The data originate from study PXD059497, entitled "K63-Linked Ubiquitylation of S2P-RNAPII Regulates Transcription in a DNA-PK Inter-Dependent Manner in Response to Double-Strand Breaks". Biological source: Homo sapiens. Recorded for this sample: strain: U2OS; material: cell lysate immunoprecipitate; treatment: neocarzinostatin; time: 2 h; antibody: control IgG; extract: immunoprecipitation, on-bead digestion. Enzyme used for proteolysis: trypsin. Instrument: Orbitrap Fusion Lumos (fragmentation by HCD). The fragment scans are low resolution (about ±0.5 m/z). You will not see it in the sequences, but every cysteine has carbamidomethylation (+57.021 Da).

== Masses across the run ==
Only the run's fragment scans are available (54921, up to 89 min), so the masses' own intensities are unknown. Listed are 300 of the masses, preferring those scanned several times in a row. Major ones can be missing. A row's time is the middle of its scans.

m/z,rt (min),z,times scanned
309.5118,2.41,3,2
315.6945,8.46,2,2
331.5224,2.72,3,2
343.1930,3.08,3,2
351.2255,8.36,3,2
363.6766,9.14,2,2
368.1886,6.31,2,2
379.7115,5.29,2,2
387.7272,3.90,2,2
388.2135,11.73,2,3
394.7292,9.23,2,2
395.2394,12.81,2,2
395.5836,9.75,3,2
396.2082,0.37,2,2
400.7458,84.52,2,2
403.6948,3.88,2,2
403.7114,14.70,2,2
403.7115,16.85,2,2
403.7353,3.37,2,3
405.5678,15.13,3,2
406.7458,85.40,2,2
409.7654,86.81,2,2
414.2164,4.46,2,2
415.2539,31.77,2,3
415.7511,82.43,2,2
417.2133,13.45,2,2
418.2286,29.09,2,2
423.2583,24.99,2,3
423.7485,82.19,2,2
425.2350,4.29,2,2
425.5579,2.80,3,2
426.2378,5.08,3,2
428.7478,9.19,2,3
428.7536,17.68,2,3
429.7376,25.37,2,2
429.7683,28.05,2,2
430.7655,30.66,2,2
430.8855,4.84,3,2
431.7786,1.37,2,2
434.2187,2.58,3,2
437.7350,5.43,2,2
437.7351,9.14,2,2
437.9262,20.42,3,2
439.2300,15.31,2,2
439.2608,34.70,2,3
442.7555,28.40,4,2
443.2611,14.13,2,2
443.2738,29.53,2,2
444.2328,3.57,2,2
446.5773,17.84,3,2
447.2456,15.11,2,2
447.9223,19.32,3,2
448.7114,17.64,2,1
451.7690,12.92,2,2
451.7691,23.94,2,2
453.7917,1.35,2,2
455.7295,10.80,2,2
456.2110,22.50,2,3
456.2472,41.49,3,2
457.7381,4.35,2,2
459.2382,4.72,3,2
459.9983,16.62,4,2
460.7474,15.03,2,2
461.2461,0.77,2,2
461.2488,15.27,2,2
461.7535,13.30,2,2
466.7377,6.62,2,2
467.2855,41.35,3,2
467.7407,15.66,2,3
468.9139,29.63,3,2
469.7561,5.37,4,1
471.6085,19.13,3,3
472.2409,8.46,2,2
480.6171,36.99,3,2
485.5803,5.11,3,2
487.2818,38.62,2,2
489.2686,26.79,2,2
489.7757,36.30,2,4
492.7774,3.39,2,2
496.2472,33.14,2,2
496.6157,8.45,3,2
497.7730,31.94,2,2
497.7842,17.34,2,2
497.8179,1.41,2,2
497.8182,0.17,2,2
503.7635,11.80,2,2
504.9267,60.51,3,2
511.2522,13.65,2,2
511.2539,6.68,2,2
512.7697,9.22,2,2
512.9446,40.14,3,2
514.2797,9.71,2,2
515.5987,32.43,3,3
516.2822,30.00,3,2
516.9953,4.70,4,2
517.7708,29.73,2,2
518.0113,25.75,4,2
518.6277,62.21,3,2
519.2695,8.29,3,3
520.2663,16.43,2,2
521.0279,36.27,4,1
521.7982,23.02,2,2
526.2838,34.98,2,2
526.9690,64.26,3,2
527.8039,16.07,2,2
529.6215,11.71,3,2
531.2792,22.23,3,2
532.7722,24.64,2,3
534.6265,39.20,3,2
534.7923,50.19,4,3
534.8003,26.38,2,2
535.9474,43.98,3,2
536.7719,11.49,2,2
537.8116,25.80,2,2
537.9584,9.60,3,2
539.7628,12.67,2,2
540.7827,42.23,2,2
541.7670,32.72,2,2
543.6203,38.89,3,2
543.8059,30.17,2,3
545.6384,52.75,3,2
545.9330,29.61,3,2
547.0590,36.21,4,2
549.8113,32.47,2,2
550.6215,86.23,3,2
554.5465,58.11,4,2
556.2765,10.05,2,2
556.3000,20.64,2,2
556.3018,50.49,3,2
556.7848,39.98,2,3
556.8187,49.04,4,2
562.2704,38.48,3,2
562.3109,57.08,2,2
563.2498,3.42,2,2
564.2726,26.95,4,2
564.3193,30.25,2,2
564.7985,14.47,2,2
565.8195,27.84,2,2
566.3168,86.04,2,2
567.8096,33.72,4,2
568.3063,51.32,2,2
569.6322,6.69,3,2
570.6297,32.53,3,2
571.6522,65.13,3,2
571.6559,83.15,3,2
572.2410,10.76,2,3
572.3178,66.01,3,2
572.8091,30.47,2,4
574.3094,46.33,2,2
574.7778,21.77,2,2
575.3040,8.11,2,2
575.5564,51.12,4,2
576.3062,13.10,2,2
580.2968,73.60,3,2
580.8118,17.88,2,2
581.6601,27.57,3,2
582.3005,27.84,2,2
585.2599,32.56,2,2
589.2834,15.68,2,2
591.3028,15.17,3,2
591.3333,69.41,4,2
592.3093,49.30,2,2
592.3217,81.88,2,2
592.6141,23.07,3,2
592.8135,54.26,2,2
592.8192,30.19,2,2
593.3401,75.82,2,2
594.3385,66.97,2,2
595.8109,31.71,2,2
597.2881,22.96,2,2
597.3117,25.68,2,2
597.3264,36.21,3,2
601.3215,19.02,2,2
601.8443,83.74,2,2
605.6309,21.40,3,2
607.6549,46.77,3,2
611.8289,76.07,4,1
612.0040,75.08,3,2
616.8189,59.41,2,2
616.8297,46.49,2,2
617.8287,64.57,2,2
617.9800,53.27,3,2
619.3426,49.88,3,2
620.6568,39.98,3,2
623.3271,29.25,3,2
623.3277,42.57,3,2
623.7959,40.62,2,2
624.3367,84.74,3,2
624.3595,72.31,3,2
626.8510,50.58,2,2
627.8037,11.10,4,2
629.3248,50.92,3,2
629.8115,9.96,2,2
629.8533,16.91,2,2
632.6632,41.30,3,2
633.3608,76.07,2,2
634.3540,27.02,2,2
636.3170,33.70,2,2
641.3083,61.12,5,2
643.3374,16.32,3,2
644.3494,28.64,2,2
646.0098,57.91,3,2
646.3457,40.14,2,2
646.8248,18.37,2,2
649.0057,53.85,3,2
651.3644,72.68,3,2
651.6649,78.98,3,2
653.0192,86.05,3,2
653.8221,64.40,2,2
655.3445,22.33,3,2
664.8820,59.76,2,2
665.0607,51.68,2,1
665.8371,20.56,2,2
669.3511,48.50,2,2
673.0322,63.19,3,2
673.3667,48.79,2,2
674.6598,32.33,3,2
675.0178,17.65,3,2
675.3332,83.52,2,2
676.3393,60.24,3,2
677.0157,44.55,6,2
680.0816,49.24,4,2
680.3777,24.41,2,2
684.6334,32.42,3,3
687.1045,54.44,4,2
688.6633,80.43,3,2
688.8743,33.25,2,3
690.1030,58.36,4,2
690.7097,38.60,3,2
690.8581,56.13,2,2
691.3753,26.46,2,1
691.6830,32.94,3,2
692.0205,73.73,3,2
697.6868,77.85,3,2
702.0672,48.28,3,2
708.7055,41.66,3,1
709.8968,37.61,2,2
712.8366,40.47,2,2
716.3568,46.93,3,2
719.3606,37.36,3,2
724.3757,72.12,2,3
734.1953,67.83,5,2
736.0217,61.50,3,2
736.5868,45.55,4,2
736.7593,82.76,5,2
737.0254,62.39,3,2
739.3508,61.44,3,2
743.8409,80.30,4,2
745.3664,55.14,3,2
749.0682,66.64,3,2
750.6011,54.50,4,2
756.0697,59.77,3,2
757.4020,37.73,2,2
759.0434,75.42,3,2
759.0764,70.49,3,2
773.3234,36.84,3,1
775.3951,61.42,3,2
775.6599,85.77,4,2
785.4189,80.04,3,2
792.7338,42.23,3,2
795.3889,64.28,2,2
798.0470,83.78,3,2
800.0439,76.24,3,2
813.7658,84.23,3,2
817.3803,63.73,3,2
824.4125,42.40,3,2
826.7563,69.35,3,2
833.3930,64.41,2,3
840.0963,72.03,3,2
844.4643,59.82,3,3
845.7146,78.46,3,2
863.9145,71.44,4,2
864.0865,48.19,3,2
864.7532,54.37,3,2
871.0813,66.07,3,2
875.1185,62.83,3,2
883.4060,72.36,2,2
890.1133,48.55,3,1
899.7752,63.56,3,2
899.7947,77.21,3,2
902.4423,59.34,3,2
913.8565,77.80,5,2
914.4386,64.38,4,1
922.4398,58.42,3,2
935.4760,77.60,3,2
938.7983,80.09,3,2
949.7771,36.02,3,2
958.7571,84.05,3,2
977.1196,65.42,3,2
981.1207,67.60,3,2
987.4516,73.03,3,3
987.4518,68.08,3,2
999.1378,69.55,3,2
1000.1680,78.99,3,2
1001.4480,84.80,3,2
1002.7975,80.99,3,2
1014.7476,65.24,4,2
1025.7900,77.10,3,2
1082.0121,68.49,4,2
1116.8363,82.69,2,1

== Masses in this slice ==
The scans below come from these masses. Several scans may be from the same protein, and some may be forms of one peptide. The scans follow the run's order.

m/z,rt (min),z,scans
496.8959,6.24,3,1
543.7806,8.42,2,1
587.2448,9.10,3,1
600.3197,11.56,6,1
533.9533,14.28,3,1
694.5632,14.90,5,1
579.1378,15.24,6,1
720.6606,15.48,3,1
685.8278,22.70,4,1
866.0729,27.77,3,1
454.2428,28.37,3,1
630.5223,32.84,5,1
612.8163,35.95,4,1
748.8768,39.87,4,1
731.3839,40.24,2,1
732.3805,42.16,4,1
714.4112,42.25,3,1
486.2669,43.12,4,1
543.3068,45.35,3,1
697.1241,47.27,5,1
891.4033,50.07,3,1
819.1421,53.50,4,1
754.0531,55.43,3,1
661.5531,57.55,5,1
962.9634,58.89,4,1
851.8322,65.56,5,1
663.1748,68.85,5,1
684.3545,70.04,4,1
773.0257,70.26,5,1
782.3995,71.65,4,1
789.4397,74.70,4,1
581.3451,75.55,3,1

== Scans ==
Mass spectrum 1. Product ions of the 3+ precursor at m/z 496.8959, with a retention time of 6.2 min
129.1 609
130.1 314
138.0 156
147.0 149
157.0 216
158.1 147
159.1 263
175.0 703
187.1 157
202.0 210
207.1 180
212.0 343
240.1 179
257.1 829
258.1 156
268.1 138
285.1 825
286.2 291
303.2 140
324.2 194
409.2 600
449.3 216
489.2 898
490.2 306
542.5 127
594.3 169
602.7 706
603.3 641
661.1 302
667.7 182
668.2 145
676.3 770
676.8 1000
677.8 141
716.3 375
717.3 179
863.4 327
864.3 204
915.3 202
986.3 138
Ions assigned: 175.0 [y1] | 303.2 [y2] | 489.2 [y3] | 661.1 [y5] | 409.2 [y6++] | 602.7 [y10++] | 676.3 [y11++] | 285.1 [b2] | 187.1 [b3++] | 157.0 [y1-H2O] | 257.1 [a2] | 159.1 [imm(W)] | 490.2 [y3 isotope]
Rank 1: HFSNADRGDWQR, near certain
Source protein: Chromodomain-helicase-DNA-binding protein 2 (CHD2, O14647)

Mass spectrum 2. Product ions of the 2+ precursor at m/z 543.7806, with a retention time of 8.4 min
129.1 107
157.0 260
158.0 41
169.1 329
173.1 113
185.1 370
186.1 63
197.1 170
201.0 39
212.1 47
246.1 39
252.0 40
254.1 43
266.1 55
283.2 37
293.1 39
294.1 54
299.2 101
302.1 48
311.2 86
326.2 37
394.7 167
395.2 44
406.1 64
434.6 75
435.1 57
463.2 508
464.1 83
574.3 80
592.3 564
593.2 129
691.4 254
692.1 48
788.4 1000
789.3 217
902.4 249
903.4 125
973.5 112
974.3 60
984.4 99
Ions assigned: 406.1 [y4] | 463.2 [y5] | 592.3 [y6] | 691.4 [y7] | 788.4 [y8] | 394.7 [y8++] | 902.4 [y9] | 973.5 [y10] | 185.1 [b2] | 299.2 [b3] | 302.1 [y3-NH3] | 574.3 [y6-H2O] | 157.0 [y1-H2O or a2] | 464.1 [y5 isotope] | 593.2 [y6 isotope] | 789.3 [y8 isotope] | 903.4 [y9 isotope] | 974.3 [y10 isotope]
Rank 1: IANPVEGSSGR, near certain
Source protein: Poly(rC)-binding protein 1 (PCBP1, Q15365)

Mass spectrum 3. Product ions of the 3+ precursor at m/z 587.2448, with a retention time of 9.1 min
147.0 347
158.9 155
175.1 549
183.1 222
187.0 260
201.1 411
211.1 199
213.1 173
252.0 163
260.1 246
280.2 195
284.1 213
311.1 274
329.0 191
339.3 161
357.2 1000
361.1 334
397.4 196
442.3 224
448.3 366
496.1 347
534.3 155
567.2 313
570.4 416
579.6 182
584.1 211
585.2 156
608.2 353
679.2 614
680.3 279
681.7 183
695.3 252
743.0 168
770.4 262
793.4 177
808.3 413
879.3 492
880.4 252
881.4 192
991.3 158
Ions assigned: 175.1 [y1] | 361.1 [y3] | 448.3 [y4] | 608.2 [y5] | 679.2 [y6] | 808.3 [y7] | 879.3 [y8] | 681.7 [y13++] | 187.0 [b2] | 284.1 [b3] | 793.4 [b16++] | 158.9 [a2] | 680.3 [y6 isotope] | 880.4 [y8 isotope]
Rank 1: ADPDGPEAQAEACSGER, near certain
Source protein: H/ACA ribonucleoprotein complex subunit 2 (NHP2, Q9NX24)

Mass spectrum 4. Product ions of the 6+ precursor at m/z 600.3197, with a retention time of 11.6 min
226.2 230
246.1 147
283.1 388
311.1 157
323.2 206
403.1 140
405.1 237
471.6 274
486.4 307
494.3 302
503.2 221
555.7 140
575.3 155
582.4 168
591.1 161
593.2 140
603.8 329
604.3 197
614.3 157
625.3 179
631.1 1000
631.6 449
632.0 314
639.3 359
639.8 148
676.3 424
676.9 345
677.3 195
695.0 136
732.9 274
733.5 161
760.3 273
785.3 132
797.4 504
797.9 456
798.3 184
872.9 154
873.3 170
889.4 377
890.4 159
Ions assigned: 575.3 [y11++] | 603.8 [y12++] | 639.3 [y13++] | 631.1 [y18+++] | 676.3 [b11++] | 732.9 [b12++] | 797.4 [b13++]
Rank 1: LKHQKEAEEEELEIPPQYQAGGSGIHRPVAKK, very likely
Source protein: RRP12-like protein (RRP12, Q5JTH9)

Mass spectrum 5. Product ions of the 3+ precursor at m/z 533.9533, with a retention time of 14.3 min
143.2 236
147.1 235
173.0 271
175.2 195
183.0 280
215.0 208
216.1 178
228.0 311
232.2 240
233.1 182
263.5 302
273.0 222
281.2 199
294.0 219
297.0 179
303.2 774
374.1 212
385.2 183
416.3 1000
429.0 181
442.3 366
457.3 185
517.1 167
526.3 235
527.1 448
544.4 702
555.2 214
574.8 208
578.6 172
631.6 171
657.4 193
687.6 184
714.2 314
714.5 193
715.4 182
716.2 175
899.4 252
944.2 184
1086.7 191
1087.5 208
Ions assigned: no assignments
Rank 1: unidentified

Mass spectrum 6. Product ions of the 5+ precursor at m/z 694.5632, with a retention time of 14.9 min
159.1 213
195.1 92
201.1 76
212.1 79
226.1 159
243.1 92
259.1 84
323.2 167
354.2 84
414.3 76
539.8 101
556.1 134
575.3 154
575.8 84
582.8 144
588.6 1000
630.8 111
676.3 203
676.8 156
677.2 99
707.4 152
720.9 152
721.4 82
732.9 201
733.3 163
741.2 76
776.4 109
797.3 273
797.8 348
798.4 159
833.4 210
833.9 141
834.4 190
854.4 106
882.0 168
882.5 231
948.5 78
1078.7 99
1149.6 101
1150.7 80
Against scan 4, this peptide measures about 128.09 Da lighter. Shared peaks include scan 4's b11++, b12++ and b13++. Moved by the same mass, divided by the ion's charge: that scan's y12++ to 539.8 (y11++ here), y13++ to 575.3 (y12++ here), y18+++ to 588.6 (y17+++ here).
Ions assigned: 159.1 [y3++] | 414.3 [y4] | 707.4 [y6] | 354.2 [y6++] | 1078.7 [y11] | 539.8 [y11++] | 1149.6 [y12] | 575.3 [y12++] | 720.9 [y14++] | 833.4 [y16++] | 556.1 [y16+++] | 882.0 [y17++] | 588.6 [y17+++] | 676.3 [b11++] | 732.9 [b12++] | 797.3 [b13++] | 201.1 [y2-NH3] | 1150.7 [y12 isotope]
Rank 1: LKHQKEAEEEELEIPPQYQAGGSGIHRPVAK, very likely
Source protein: RRP12-like protein (RRP12, Q5JTH9)

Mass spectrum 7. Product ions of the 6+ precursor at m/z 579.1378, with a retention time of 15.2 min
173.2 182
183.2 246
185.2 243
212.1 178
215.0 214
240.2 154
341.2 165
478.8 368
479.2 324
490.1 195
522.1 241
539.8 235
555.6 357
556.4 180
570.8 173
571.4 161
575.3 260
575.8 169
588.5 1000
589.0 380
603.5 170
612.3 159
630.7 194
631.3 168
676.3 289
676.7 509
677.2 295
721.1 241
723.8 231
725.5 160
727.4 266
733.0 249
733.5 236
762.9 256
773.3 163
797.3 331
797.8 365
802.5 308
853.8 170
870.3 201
Ions assigned: 539.8 [y11++] | 575.3 [y12++] | 721.1 [y14++] | 588.5 [y17+++] | 676.7 [b11++] | 733.0 [b12++] | 797.3 [b13++] | 853.8 [b14++] | 677.2 [b17+++] | 802.5 [y7-H2O]
Rank 1: LKHQKEAEEEELEIPPQYQAGGSGIHRPVAK isolated at M+1, very likely
Source protein: RRP12-like protein (RRP12, Q5JTH9)

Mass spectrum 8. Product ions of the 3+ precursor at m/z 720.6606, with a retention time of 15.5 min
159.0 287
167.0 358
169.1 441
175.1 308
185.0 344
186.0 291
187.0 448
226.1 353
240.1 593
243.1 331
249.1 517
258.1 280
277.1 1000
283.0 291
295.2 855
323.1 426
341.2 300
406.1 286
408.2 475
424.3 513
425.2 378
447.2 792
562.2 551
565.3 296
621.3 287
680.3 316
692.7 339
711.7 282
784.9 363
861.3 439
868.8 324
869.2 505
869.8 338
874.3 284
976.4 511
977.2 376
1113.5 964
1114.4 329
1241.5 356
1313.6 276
Ions assigned: no assignments
Rank 1: no confident match

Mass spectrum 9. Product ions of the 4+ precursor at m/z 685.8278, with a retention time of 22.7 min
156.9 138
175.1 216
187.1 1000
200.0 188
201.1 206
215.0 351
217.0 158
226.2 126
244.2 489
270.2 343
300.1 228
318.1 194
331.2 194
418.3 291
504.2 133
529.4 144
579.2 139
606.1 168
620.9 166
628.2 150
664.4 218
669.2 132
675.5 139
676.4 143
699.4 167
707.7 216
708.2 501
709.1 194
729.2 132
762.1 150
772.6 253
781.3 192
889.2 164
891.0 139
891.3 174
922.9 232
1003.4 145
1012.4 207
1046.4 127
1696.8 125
Ions assigned: 244.2 [y2] | 331.2 [y3] | 418.3 [y4] | 620.9 [y11++] | 708.2 [y13++] | 781.3 [y14++] | 1012.4 [y19++] | 175.1 [b2] | 504.2 [b5] | 226.2 [y2-H2O] | 772.6 [y14-H2O++] | 156.9 [b2-H2O] | 270.2 [b3-H2O]
Rank 1: SSISETLSGTDTFSSSNNHEKISSPK, very likely
Source protein: Cell division cycle-associated protein 2 (CDCA2, Q69YH5)

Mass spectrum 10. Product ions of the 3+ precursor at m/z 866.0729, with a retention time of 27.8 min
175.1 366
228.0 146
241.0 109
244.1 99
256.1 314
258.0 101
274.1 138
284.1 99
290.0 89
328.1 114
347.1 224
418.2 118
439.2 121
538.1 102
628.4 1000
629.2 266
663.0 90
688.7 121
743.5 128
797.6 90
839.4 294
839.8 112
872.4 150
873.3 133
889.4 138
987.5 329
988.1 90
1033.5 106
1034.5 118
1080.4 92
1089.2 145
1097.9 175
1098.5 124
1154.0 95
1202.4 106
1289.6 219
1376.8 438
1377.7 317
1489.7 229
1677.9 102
Ions assigned: 347.1 [y3] | 418.2 [y4] | 628.4 [y6] | 743.5 [y7] | 872.4 [y8] | 987.5 [y9] | 1289.6 [y12] | 1376.8 [y13] | 1489.7 [y14] | 1677.9 [y16] | 839.4 [y16++] | 889.4 [y17++] | 1097.9 [y20++] | 274.1 [b3] | 1089.2 [y20-H2O++] | 256.1 [b3-H2O] | 175.1 [y1 or b2] | 688.7 [y13++ or b13-H2O++] | 1033.5 [y19++ or b19++] | 629.2 [y6 isotope] | 1377.7 [y13 isotope]
Rank 1: SSVQEECVSTISSSKDEDPLAATR, near certain
Source protein: tRNA methyltransferase 10 homolog C (TRMT10C, Q7L0Y3)

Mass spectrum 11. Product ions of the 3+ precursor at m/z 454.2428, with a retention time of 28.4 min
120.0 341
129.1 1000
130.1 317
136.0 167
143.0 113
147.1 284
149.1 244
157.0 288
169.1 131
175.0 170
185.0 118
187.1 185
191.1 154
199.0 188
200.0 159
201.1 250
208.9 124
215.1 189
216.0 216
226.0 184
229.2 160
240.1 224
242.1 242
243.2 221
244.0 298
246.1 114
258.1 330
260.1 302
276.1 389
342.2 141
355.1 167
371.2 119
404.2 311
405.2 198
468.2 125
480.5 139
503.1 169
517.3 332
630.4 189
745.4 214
Ions assigned: 147.1 [y1] | 276.1 [y2] | 404.2 [y3] | 517.3 [y4] | 630.4 [y5] | 745.4 [y6] | 260.1 [b2] | 503.1 [b4] | 129.1 [y1-H2O] | 258.1 [y2-H2O] | 242.1 [b2-H2O]
Rank 1: MQNELDILKEK, very likely

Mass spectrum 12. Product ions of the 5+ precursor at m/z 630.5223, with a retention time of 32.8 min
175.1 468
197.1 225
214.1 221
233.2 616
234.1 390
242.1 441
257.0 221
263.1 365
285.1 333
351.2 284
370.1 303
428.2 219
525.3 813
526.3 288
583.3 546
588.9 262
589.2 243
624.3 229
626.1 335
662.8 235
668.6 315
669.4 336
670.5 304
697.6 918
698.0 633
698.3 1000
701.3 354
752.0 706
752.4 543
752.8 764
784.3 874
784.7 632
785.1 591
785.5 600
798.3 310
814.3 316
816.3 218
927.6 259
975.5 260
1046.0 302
Ions assigned: 175.1 [y1] | 428.2 [y3] | 525.3 [y4] | 263.1 [y4++] | 624.3 [y5] | 626.1 [y17+++] | 1046.0 [y19++] | 697.6 [y19+++] | 752.0 [y20+++] | 784.7 [y21+++] | 242.1 [b2] | 669.4 [b6] | 798.3 [b7] | 662.8 [y18-H2O+++] | 214.1 [a2] | 526.3 [y4 isotope]
Rank 1: LKQLSVEPYSQEEAERAAGMGSYVPPRR, very likely
Source protein: Zinc finger protein 593 (ZNF593, O00488)

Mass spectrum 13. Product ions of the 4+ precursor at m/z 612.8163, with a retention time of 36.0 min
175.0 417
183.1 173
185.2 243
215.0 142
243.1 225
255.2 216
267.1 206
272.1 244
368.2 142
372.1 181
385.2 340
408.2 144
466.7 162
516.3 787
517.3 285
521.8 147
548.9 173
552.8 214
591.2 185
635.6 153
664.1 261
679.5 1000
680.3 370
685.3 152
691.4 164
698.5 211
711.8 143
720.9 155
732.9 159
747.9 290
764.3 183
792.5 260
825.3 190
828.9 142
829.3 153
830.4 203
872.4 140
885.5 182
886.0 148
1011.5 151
Ions assigned: 175.0 [y1] | 272.1 [y2] | 385.2 [y3] | 516.3 [y4] | 679.5 [y5] | 792.5 [y6] | 764.3 [b12++] | 829.3 [b13++] | 885.5 [b14++] | 255.2 [y2-NH3] | 368.2 [y3-NH3] | 1011.5 [b8-NH3] | 517.3 [y4 isotope]
Rank 1: KVEEEERQKELEEIYMLPR, near certain
Source protein: Chromodomain-helicase-DNA-binding protein 2 (CHD2, O14647)

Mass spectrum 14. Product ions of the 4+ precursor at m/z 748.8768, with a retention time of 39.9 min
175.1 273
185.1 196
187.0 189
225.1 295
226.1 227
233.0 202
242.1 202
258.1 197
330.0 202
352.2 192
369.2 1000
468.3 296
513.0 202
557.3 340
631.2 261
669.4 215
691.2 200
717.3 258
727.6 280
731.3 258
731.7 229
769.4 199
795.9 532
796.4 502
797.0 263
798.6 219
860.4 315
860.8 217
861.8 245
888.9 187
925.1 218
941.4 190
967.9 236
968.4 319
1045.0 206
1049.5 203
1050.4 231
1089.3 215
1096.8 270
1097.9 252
Against scan 12, this peptide measures about 156.10 Da lighter. Recurring here: scan 12's b2, b6, b7 and y1. Shifted by that mass, divided by the ion's charge: that scan's y4 to 369.2 (y3 here), y5 to 468.3 (y4 here), y19++ to 968.4 (y18++ here).
Ions assigned: 175.1 [y1] | 369.2 [y3] | 468.3 [y4] | 731.3 [y14++] | 795.9 [y15++] | 860.4 [y16++] | 968.4 [y18++] | 1049.5 [y19++] | 242.1 [b2] | 669.4 [b6] | 798.6 [b7] | 225.1 [b2-NH3] | 352.2 [b3-H2O or y3-NH3] | 631.2 [y5 or y12++]
Rank 1: LKQLSVEPYSQEEAERAAGMGSYVPPR, very likely
Source protein: Zinc finger protein 593 (ZNF593, O00488)

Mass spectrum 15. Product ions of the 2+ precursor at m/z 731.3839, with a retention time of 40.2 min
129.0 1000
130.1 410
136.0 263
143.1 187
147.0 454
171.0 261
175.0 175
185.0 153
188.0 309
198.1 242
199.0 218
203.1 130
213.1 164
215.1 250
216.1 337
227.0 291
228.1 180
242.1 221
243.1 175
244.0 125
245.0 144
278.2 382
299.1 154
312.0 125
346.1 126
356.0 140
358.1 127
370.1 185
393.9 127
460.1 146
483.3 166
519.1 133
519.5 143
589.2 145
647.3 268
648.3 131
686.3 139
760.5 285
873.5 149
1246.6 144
Ions assigned: 147.0 [y1] | 278.2 [y2] | 519.1 [y5] | 647.3 [y6] | 760.5 [y7] | 873.5 [y8] | 1246.6 [y11] | 216.1 [b2] | 460.1 [b4] | 589.2 [b5] | 129.0 [y1-H2O] | 198.1 [b2-H2O] | 188.0 [a2] | 648.3 [y6 isotope]
Rank 1: NTEDEILKAAVMK, near certain
Source protein: Cell division cycle 5-like protein (CDC5L, Q99459)

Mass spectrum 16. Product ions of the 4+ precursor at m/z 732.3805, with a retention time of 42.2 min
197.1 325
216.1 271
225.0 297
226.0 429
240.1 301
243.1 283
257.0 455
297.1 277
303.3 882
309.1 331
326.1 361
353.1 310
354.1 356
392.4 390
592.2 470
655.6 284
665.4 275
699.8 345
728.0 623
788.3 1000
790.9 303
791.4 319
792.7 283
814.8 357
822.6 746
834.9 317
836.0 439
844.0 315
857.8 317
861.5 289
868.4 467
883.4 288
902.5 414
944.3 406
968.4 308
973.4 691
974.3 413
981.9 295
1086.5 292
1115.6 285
Ions assigned: 592.2 [y6] | 297.1 [y6++] | 788.3 [y8] | 902.5 [y9] | 973.4 [y10] | 1086.5 [y11] | 792.7 [y16++] | 836.0 [y17++] | 814.8 [y23+++] | 257.0 [b3] | 240.1 [b3-NH3] | 353.1 [b4-H2O] | 354.1 [b4-NH3] | 974.3 [y10 isotope]
Rank 1: QGANINEIRQMSGAQIKIANPVEGSSGR isolated at M+1, very likely
Source protein: Poly(rC)-binding protein 1 (PCBP1, Q15365)

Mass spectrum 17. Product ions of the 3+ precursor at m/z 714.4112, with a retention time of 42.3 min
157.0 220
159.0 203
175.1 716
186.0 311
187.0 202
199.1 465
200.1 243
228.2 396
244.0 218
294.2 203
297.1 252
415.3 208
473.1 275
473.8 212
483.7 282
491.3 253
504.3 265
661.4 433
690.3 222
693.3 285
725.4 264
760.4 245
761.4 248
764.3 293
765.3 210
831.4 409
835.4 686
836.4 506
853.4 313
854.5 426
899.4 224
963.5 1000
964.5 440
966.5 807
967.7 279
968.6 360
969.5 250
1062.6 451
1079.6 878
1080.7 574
Ions assigned: no assignments
Rank 1: unknown

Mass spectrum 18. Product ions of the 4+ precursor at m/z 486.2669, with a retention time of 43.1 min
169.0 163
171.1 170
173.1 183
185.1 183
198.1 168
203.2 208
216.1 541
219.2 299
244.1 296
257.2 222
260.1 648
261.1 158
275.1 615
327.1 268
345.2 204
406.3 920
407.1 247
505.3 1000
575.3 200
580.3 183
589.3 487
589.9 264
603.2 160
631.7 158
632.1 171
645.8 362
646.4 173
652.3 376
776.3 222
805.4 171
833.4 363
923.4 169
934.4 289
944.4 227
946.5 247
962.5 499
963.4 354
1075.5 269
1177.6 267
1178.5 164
Ions assigned: 275.1 [y2] | 406.3 [y3] | 505.3 [y4] | 652.3 [y5] | 216.1 [b2] | 345.2 [b3] | 173.1 [b3++] | 1177.6 [b10] | 589.3 [b10++] | 645.8 [b11++] | 257.2 [y2-H2O] | 198.1 [b2-H2O] | 327.1 [b3-H2O] | 580.3 [b10-H2O++] | 407.1 [y3 isotope] | 1178.5 [b10 isotope]
Rank 1: SKEGLTERFELFVMKK, very likely
Source protein: Lysine--tRNA ligase (KARS1, Q15046)

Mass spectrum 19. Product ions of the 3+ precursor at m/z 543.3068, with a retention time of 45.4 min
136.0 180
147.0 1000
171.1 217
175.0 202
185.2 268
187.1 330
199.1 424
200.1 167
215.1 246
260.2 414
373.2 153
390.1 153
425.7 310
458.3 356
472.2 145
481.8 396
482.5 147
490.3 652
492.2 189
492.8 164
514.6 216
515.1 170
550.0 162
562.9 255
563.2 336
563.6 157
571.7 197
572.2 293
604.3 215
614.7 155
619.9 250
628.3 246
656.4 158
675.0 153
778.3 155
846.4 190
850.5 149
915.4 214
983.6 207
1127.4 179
Ions assigned: 147.0 [y1] | 260.2 [y2] | 373.2 [y3] | 187.1 [y3++] | 778.3 [y6] | 915.4 [y7] | 458.3 [y7++] | 514.6 [y8++] | 850.5 [b8] | 425.7 [b8++] | 490.3 [b9++] | 571.7 [b10++] | 628.3 [b11++] | 562.9 [b10-H2O++] | 136.0 [imm(Y)]
Rank 1: KADVDAIHEYLLLK, near certain
Source protein: Probable ATP-dependent RNA helicase DDX41 (DDX41, Q9UJV9)

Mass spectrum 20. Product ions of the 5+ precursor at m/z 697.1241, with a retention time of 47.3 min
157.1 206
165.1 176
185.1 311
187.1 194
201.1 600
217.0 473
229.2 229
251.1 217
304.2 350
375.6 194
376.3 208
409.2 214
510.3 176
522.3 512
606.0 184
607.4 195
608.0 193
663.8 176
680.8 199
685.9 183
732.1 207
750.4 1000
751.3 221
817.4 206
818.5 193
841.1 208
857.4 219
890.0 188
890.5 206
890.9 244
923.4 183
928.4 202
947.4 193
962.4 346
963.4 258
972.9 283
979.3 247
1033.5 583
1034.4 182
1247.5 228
Ions assigned: 510.3 [y4] | 817.4 [y6] | 409.2 [y6++] | 1033.5 [y8] | 1247.5 [y10] | 841.1 [y20+++] | 229.2 [b2] | 750.4 [b6] | 375.6 [b6++] | 962.4 [b8] | 972.9 [b16++] | 201.1 [a2] | 928.4 [y7-H2O or y15-H2O++] | 751.3 [b6 isotope] | 963.4 [b8 isotope] | 1034.4 [y8 isotope]
Rank 1: DLLRHDPDLHMHQGYDKYDVSEFCSYIK, very likely
Source protein: Cell division cycle-associated protein 2 (CDCA2, Q69YH5)

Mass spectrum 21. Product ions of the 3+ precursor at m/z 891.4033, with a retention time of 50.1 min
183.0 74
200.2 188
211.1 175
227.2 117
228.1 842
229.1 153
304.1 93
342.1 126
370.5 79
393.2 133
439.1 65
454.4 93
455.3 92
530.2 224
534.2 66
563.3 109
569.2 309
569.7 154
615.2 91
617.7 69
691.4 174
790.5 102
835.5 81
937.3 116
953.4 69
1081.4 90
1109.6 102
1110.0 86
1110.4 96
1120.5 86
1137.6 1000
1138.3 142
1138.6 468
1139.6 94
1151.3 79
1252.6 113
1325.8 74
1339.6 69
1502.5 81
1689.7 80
Ions assigned: 304.1 [y2] | 563.3 [y4] | 691.4 [y5] | 790.5 [y6] | 953.4 [y7] | 1137.6 [y9] | 569.2 [y9++] | 1252.6 [y10] | 1339.6 [y11] | 1109.6 [y19++] | 228.1 [b2] | 1120.5 [y9-NH3] | 211.1 [b2-NH3] | 835.5 [b8-H2O] | 200.2 [a2]
Rank 1: LNINPEDGMADYSDPSYVKQMER, near certain
Source protein: Cell division cycle 5-like protein (CDC5L, Q99459)

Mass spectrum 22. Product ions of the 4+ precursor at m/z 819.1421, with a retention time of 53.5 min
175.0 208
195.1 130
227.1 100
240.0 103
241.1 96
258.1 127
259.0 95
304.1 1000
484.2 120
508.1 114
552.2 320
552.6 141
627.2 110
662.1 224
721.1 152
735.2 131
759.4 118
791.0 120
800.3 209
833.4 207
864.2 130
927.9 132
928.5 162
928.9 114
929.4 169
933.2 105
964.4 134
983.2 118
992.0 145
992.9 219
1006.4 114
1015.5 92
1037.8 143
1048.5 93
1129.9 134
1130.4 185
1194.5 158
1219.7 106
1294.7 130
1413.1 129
Ions assigned: 175.0 [y1] | 304.1 [y2] | 833.4 [y7] | 552.2 [y9++] | 927.9 [y15++] | 992.0 [y16++] | 1048.5 [y17++] | 1130.4 [y18++] | 1194.5 [y19++] | 258.1 [b4++] | 759.4 [b6] | 1015.5 [b8] | 508.1 [b8++] | 240.0 [b2-NH3]
Rank 1: KQEELMQQYLKEQESYDNRLLMGDER, near certain
Source protein: Corepressor interacting with RBPJ 1 (CIR1, Q86X95)

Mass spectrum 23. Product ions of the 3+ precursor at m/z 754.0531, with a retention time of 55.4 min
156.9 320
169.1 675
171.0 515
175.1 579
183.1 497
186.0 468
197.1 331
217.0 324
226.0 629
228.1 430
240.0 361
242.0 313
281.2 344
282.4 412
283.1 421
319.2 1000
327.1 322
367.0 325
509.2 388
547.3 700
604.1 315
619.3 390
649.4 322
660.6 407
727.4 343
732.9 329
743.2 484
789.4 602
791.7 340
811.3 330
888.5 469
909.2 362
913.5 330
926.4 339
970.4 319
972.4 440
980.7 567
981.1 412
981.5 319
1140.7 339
Ions assigned: 175.1 [y1] | 319.2 [y3] | 547.3 [y5] | 789.4 [y7] | 888.5 [y8] | 981.1 [y17++] | 186.0 [b2] | 913.5 [b16++] | 281.2 [b3-H2O]
Rank 1: KGLPPSHTQYDFVELLDGSR isolated at M+1, very likely
Source protein: Teneurin-3 (TENM3, Q9P273)

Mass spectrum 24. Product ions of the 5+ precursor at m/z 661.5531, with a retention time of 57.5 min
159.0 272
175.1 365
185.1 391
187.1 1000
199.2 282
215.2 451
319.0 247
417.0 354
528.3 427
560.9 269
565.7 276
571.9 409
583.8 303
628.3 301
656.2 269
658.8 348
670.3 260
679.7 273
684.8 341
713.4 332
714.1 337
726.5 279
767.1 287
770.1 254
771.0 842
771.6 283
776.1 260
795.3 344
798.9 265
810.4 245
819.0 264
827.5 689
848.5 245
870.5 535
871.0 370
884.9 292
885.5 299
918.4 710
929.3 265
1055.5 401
Ions assigned: 175.1 [y1] | 918.4 [y8] | 1055.5 [y9] | 528.3 [y9++] | 670.3 [y12++] | 565.7 [y16+++] | 776.1 [y21+++] | 819.0 [y22+++] | 713.4 [b7] | 571.9 [b10++] | 628.3 [b11++] | 684.8 [b12++] | 656.2 [b18+++] | 810.4 [y15-H2O++] | 770.1 [y14++ or y21-H2O+++]
Rank 1: KADVDAIHEYLLLKGVEAVAIHGGKDQEER, very likely
Source protein: Probable ATP-dependent RNA helicase DDX41 (DDX41, Q9UJV9)

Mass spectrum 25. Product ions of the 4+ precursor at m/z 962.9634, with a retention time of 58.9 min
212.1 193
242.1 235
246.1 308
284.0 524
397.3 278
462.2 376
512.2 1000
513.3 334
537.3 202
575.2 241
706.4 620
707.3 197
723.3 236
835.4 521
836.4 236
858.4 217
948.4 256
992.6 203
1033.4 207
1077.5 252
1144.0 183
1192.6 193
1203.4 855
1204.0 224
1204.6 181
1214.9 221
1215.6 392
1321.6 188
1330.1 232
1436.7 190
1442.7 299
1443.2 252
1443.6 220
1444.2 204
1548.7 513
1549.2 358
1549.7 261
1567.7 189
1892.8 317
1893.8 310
Ions assigned: 246.1 [y2] | 462.2 [y4] | 575.2 [y5] | 706.4 [y6] | 835.4 [y7] | 948.4 [y8] | 1077.5 [y9] | 1192.6 [y10] | 1321.6 [y11] | 1436.7 [y12] | 1567.7 [y13] | 1892.8 [y16] | 1214.9 [y21++] | 1330.1 [y23++] | 1442.7 [y25++] | 1548.7 [y27++] | 242.1 [b2] | 707.3 [y6 isotope] | 836.4 [y7 isotope] | 1893.8 [y16 isotope]
Rank 1: LKPGEIDPNPETKPARPDPIDMDEDELEMLSEAR isolated at M+1, toss-up; or LKPGEIDPN[+0.9840]PETKPARPDPIDMDEDELEMLSEAR, long shot
The 1 Da shift has two readings: isotope or deamidation.
Source protein: Cell division cycle 5-like protein (CDC5L, Q99459), if the peptide is right

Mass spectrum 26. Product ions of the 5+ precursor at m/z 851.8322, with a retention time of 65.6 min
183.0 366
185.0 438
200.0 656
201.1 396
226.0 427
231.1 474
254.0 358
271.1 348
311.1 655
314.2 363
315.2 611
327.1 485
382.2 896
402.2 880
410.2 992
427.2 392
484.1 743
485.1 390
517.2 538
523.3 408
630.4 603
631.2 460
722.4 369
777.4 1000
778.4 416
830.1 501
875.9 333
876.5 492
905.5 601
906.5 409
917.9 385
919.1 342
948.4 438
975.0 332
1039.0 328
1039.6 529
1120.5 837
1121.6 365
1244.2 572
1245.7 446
Ions assigned: 315.2 [y3] | 402.2 [y4] | 517.2 [y5] | 630.4 [y6] | 777.4 [y7] | 905.5 [y8] | 1120.5 [y10] | 875.9 [y15++] | 200.0 [b2] | 271.1 [b3] | 427.2 [b5] | 722.4 [b8-H2O] | 778.4 [y7 isotope] | 906.5 [y8 isotope] | 1121.6 [y10 isotope]
Rank 1: QAAGVISLPVGGNKDKENTGVLHAFPPCEFSQQFLDSPAK isolated at M+1, very likely
Source protein: RNA-binding protein 15 (RBM15, Q96T37)

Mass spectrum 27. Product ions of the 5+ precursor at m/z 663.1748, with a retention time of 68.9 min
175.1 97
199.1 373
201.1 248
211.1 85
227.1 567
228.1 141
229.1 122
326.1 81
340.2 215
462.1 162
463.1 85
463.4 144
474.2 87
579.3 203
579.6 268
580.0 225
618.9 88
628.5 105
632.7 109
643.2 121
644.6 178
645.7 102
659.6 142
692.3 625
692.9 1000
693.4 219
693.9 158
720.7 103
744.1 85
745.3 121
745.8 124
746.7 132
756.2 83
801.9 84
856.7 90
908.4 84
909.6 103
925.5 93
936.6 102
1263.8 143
Ions assigned: 175.1 [y1] | 628.5 [y5] | 925.5 [y8] | 463.4 [y8++] | 579.6 [y10++] | 692.9 [y12++] | 643.2 [b6] | 1263.8 [b12] | 632.7 [b12++] | 745.8 [b14++] | 801.9 [b15++] | 211.1 [b2-H2O] | 201.1 [a2] | 659.6 [p-H2O^5]
Rank 1: DIASKKPLLSPIPELPEVPEMTPSIPSIRR isolated at M+1, very likely
Source protein: Cell division cycle-associated protein 2 (CDCA2, Q69YH5)

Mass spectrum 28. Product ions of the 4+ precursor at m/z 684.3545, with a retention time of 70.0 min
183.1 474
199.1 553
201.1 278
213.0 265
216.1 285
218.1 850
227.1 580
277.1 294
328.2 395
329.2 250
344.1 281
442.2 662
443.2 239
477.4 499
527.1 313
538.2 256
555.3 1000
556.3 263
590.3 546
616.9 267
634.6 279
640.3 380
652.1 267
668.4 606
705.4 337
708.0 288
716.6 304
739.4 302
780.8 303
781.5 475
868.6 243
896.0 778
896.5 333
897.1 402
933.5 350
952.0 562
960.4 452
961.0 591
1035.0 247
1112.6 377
Ions assigned: 218.1 [y2] | 477.4 [y4] | 590.3 [y5] | 705.4 [y6] | 933.5 [y8] | 716.6 [y12++] | 896.0 [y15++] | 961.0 [y16++] | 555.3 [b5] | 668.4 [b6] | 652.1 [b11++] | 201.1 [y2-NH3] | 538.2 [b5-NH3] | 183.1 [a2] | 780.8 [b13++ or y13++] | 556.3 [b5 isotope]
Rank 1: LPETNLFETEETRKILDDICVAK, near certain
Source protein: Lysine--tRNA ligase (KARS1, Q15046)

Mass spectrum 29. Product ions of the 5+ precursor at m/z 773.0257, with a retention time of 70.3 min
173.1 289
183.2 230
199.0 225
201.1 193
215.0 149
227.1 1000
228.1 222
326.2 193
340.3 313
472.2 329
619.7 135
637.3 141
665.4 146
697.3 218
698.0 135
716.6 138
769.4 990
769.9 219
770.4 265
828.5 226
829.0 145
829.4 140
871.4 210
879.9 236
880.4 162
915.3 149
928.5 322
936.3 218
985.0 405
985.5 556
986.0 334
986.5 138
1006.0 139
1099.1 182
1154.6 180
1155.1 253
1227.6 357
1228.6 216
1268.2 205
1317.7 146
Ions assigned: 472.2 [y4] | 769.4 [y7] | 1227.6 [y11] | 201.1 [b2] | 879.9 [b16++] | 928.5 [b17++] | 619.7 [b17+++] | 985.5 [b18++] | 1155.1 [b21++] | 1268.2 [b23++] | 173.1 [a2] | 1228.6 [y11 isotope]
Rank 1: SLYGERDIASKKPLLSPIPELPEVPEMTPSIPSIR isolated at M+1, very likely
Source protein: Cell division cycle-associated protein 2 (CDCA2, Q69YH5)

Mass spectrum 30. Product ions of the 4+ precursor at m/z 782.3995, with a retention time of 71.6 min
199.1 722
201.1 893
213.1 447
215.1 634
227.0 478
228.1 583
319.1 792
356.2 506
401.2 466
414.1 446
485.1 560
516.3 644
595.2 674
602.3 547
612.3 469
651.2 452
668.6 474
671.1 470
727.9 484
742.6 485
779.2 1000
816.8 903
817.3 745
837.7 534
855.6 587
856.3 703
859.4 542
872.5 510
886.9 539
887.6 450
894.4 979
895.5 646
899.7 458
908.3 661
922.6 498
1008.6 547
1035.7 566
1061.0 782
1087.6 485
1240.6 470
Ions assigned: 319.1 [y3] | 779.2 [y7] | 908.3 [y8] | 227.0 [b2] | 894.4 [b8] | 516.3 [b9++] | 816.8 [b14++] | 199.1 [a2] | 895.5 [b8 isotope]
Rank 1: LLGREVPEHITEEELKTLMECVSNTAK, very likely
Source protein: tRNA methyltransferase 10 homolog C (TRMT10C, Q7L0Y3)

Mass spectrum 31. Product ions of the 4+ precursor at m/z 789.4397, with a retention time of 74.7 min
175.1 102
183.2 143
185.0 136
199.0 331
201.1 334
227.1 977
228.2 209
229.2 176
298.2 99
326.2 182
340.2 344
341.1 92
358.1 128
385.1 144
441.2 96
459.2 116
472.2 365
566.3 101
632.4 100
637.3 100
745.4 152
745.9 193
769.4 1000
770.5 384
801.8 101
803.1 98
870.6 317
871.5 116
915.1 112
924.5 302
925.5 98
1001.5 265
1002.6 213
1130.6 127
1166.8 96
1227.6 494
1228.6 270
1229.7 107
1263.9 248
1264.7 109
Ions assigned: 175.1 [y1] | 472.2 [y4] | 769.4 [y7] | 870.6 [y8] | 1001.5 [y9] | 1130.6 [y10] | 1227.6 [y11] | 1263.9 [b12] | 632.4 [b12++] | 745.9 [b14++] | 801.8 [b15++] | 915.1 [b17++] | 201.1 [a2] | 770.5 [y7 isotope] | 871.5 [y8 isotope] | 1002.6 [y9 isotope] | 1228.6 [y11 isotope] | 1264.7 [b12 isotope]
Rank 1: DIASKKPLLSPIPELPEVPEMTPSIPSIR, very likely
Source protein: Cell division cycle-associated protein 2 (CDCA2, Q69YH5)

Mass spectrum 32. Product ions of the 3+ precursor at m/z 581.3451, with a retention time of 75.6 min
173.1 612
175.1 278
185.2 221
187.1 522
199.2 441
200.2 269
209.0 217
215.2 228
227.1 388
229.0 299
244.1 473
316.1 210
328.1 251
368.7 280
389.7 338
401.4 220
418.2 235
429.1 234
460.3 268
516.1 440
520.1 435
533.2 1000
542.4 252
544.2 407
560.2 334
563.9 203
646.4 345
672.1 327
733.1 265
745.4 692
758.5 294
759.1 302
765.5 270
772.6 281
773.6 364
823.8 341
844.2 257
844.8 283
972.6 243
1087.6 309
Ions assigned: 175.1 [y1] | 533.2 [y4] | 646.4 [y5] | 745.4 [y6] | 972.6 [y8] | 1087.6 [y9] | 544.2 [y9++] | 758.5 [y13++] | 227.1 [b2] | 542.4 [b5] | 418.2 [y3-H2O] | 199.2 [a2]
Rank 1: LLSIDLDKVVLPNFR, near certain
Source protein: Membrane-bound transcription factor site-1 protease (MBTPS1, Q14703)

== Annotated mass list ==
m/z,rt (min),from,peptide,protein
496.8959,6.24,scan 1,HFSNADRGDWQR,CHD2
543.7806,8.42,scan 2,IANPVEGSSGR,PCBP1
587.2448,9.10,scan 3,ADPDGPEAQAEACSGER,NHP2
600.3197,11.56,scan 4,LKHQKEAEEEELEIPPQYQAGGSGIHRPVAKK,RRP12
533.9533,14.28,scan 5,unknown,-
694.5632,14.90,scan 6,LKHQKEAEEEELEIPPQYQAGGSGIHRPVAK,RRP12
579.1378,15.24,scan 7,LKHQKEAEEEELEIPPQYQAGGSGIHRPVAK isolated at M+1,RRP12
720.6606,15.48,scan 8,unknown,-
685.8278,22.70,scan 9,SSISETLSGTDTFSSSNNHEKISSPK,CDCA2
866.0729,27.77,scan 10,SSVQEECVSTISSSKDEDPLAATR,TRMT10C
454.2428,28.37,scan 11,MQNELDILKEK,-
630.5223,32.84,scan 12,LKQLSVEPYSQEEAERAAGMGSYVPPRR,ZNF593
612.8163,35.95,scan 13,KVEEEERQKELEEIYMLPR,CHD2
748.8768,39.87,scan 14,LKQLSVEPYSQEEAERAAGMGSYVPPR,ZNF593
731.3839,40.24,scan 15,NTEDEILKAAVMK,CDC5L
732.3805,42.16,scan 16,QGANINEIRQMSGAQIKIANPVEGSSGR isolated at M+1,PCBP1
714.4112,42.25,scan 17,unknown,-
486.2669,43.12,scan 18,SKEGLTERFELFVMKK,KARS1
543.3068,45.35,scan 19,KADVDAIHEYLLLK,DDX41
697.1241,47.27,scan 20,DLLRHDPDLHMHQGYDKYDVSEFCSYIK,CDCA2
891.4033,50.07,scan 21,LNINPEDGMADYSDPSYVKQMER,CDC5L
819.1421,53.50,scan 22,KQEELMQQYLKEQESYDNRLLMGDER,CIR1
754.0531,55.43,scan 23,KGLPPSHTQYDFVELLDGSR isolated at M+1,TENM3
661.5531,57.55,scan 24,KADVDAIHEYLLLKGVEAVAIHGGKDQEER,DDX41
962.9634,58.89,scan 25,LKPGEIDPNPETKPARPDPIDMDEDELEMLSEAR isolated at M+1 (uncertain),"CDC5L, if the peptide is right"
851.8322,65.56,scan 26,QAAGVISLPVGGNKDKENTGVLHAFPPCEFSQQFLDSPAK isolated at M+1,RBM15
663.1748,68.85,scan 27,DIASKKPLLSPIPELPEVPEMTPSIPSIRR isolated at M+1,CDCA2
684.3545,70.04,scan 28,LPETNLFETEETRKILDDICVAK,KARS1
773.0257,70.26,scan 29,SLYGERDIASKKPLLSPIPELPEVPEMTPSIPSIR isolated at M+1,CDCA2
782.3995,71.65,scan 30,LLGREVPEHITEEELKTLMECVSNTAK,TRMT10C
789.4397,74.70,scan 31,DIASKKPLLSPIPELPEVPEMTPSIPSIR,CDCA2
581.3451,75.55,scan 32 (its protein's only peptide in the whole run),LLSIDLDKVVLPNFR,MBTPS1 (rests on one peptide)

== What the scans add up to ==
- Scans 1 and 13: 2 peptides of Chromodomain-helicase-DNA-binding protein 2 (CHD2, O14647). These scans cover residues 1054-1072 and 1631-1642 of its 1828 residues.
- Scans 2 and 16: 2 peptides of Poly(rC)-binding protein 1 (PCBP1, Q15365). These scans cover residues 298-325 of its 356 residues.
- Scans 4, 6 and 7: 2 peptides of RRP12-like protein (RRP12, Q5JTH9). These scans cover residues 1195-1226 of its 1297 residues.
- Scans 9, 20, 27, 29 and 31: 5 peptides of Cell division cycle-associated protein 2 (CDCA2, Q69YH5). These scans cover residues 474-499, 576-611 and 637-664 of its 1023 residues.
- Scans 10 and 30: 2 peptides of tRNA methyltransferase 10 homolog C (TRMT10C, Q7L0Y3). These scans cover residues 72-95 and 103-129 of its 403 residues.
- Scans 12 and 14: 2 peptides of Zinc finger protein 593 (ZNF593, O00488). These scans cover residues 89-116 of its 134 residues.
- Scans 15 and 21: 2 peptides of Cell division cycle 5-like protein (CDC5L, Q99459). These scans cover residues 13-25 and 448-470 of its 802 residues. Scan 25 may belong here too.
- Scans 18 and 28: 2 peptides of Lysine--tRNA ligase (KARS1, Q15046). These scans cover residues 408-430 and 478-493 of its 597 residues.
- Scans 19 and 24: 2 peptides of Probable ATP-dependent RNA helicase DDX41 (DDX41, Q9UJV9). These scans cover residues 442-471 of its 622 residues.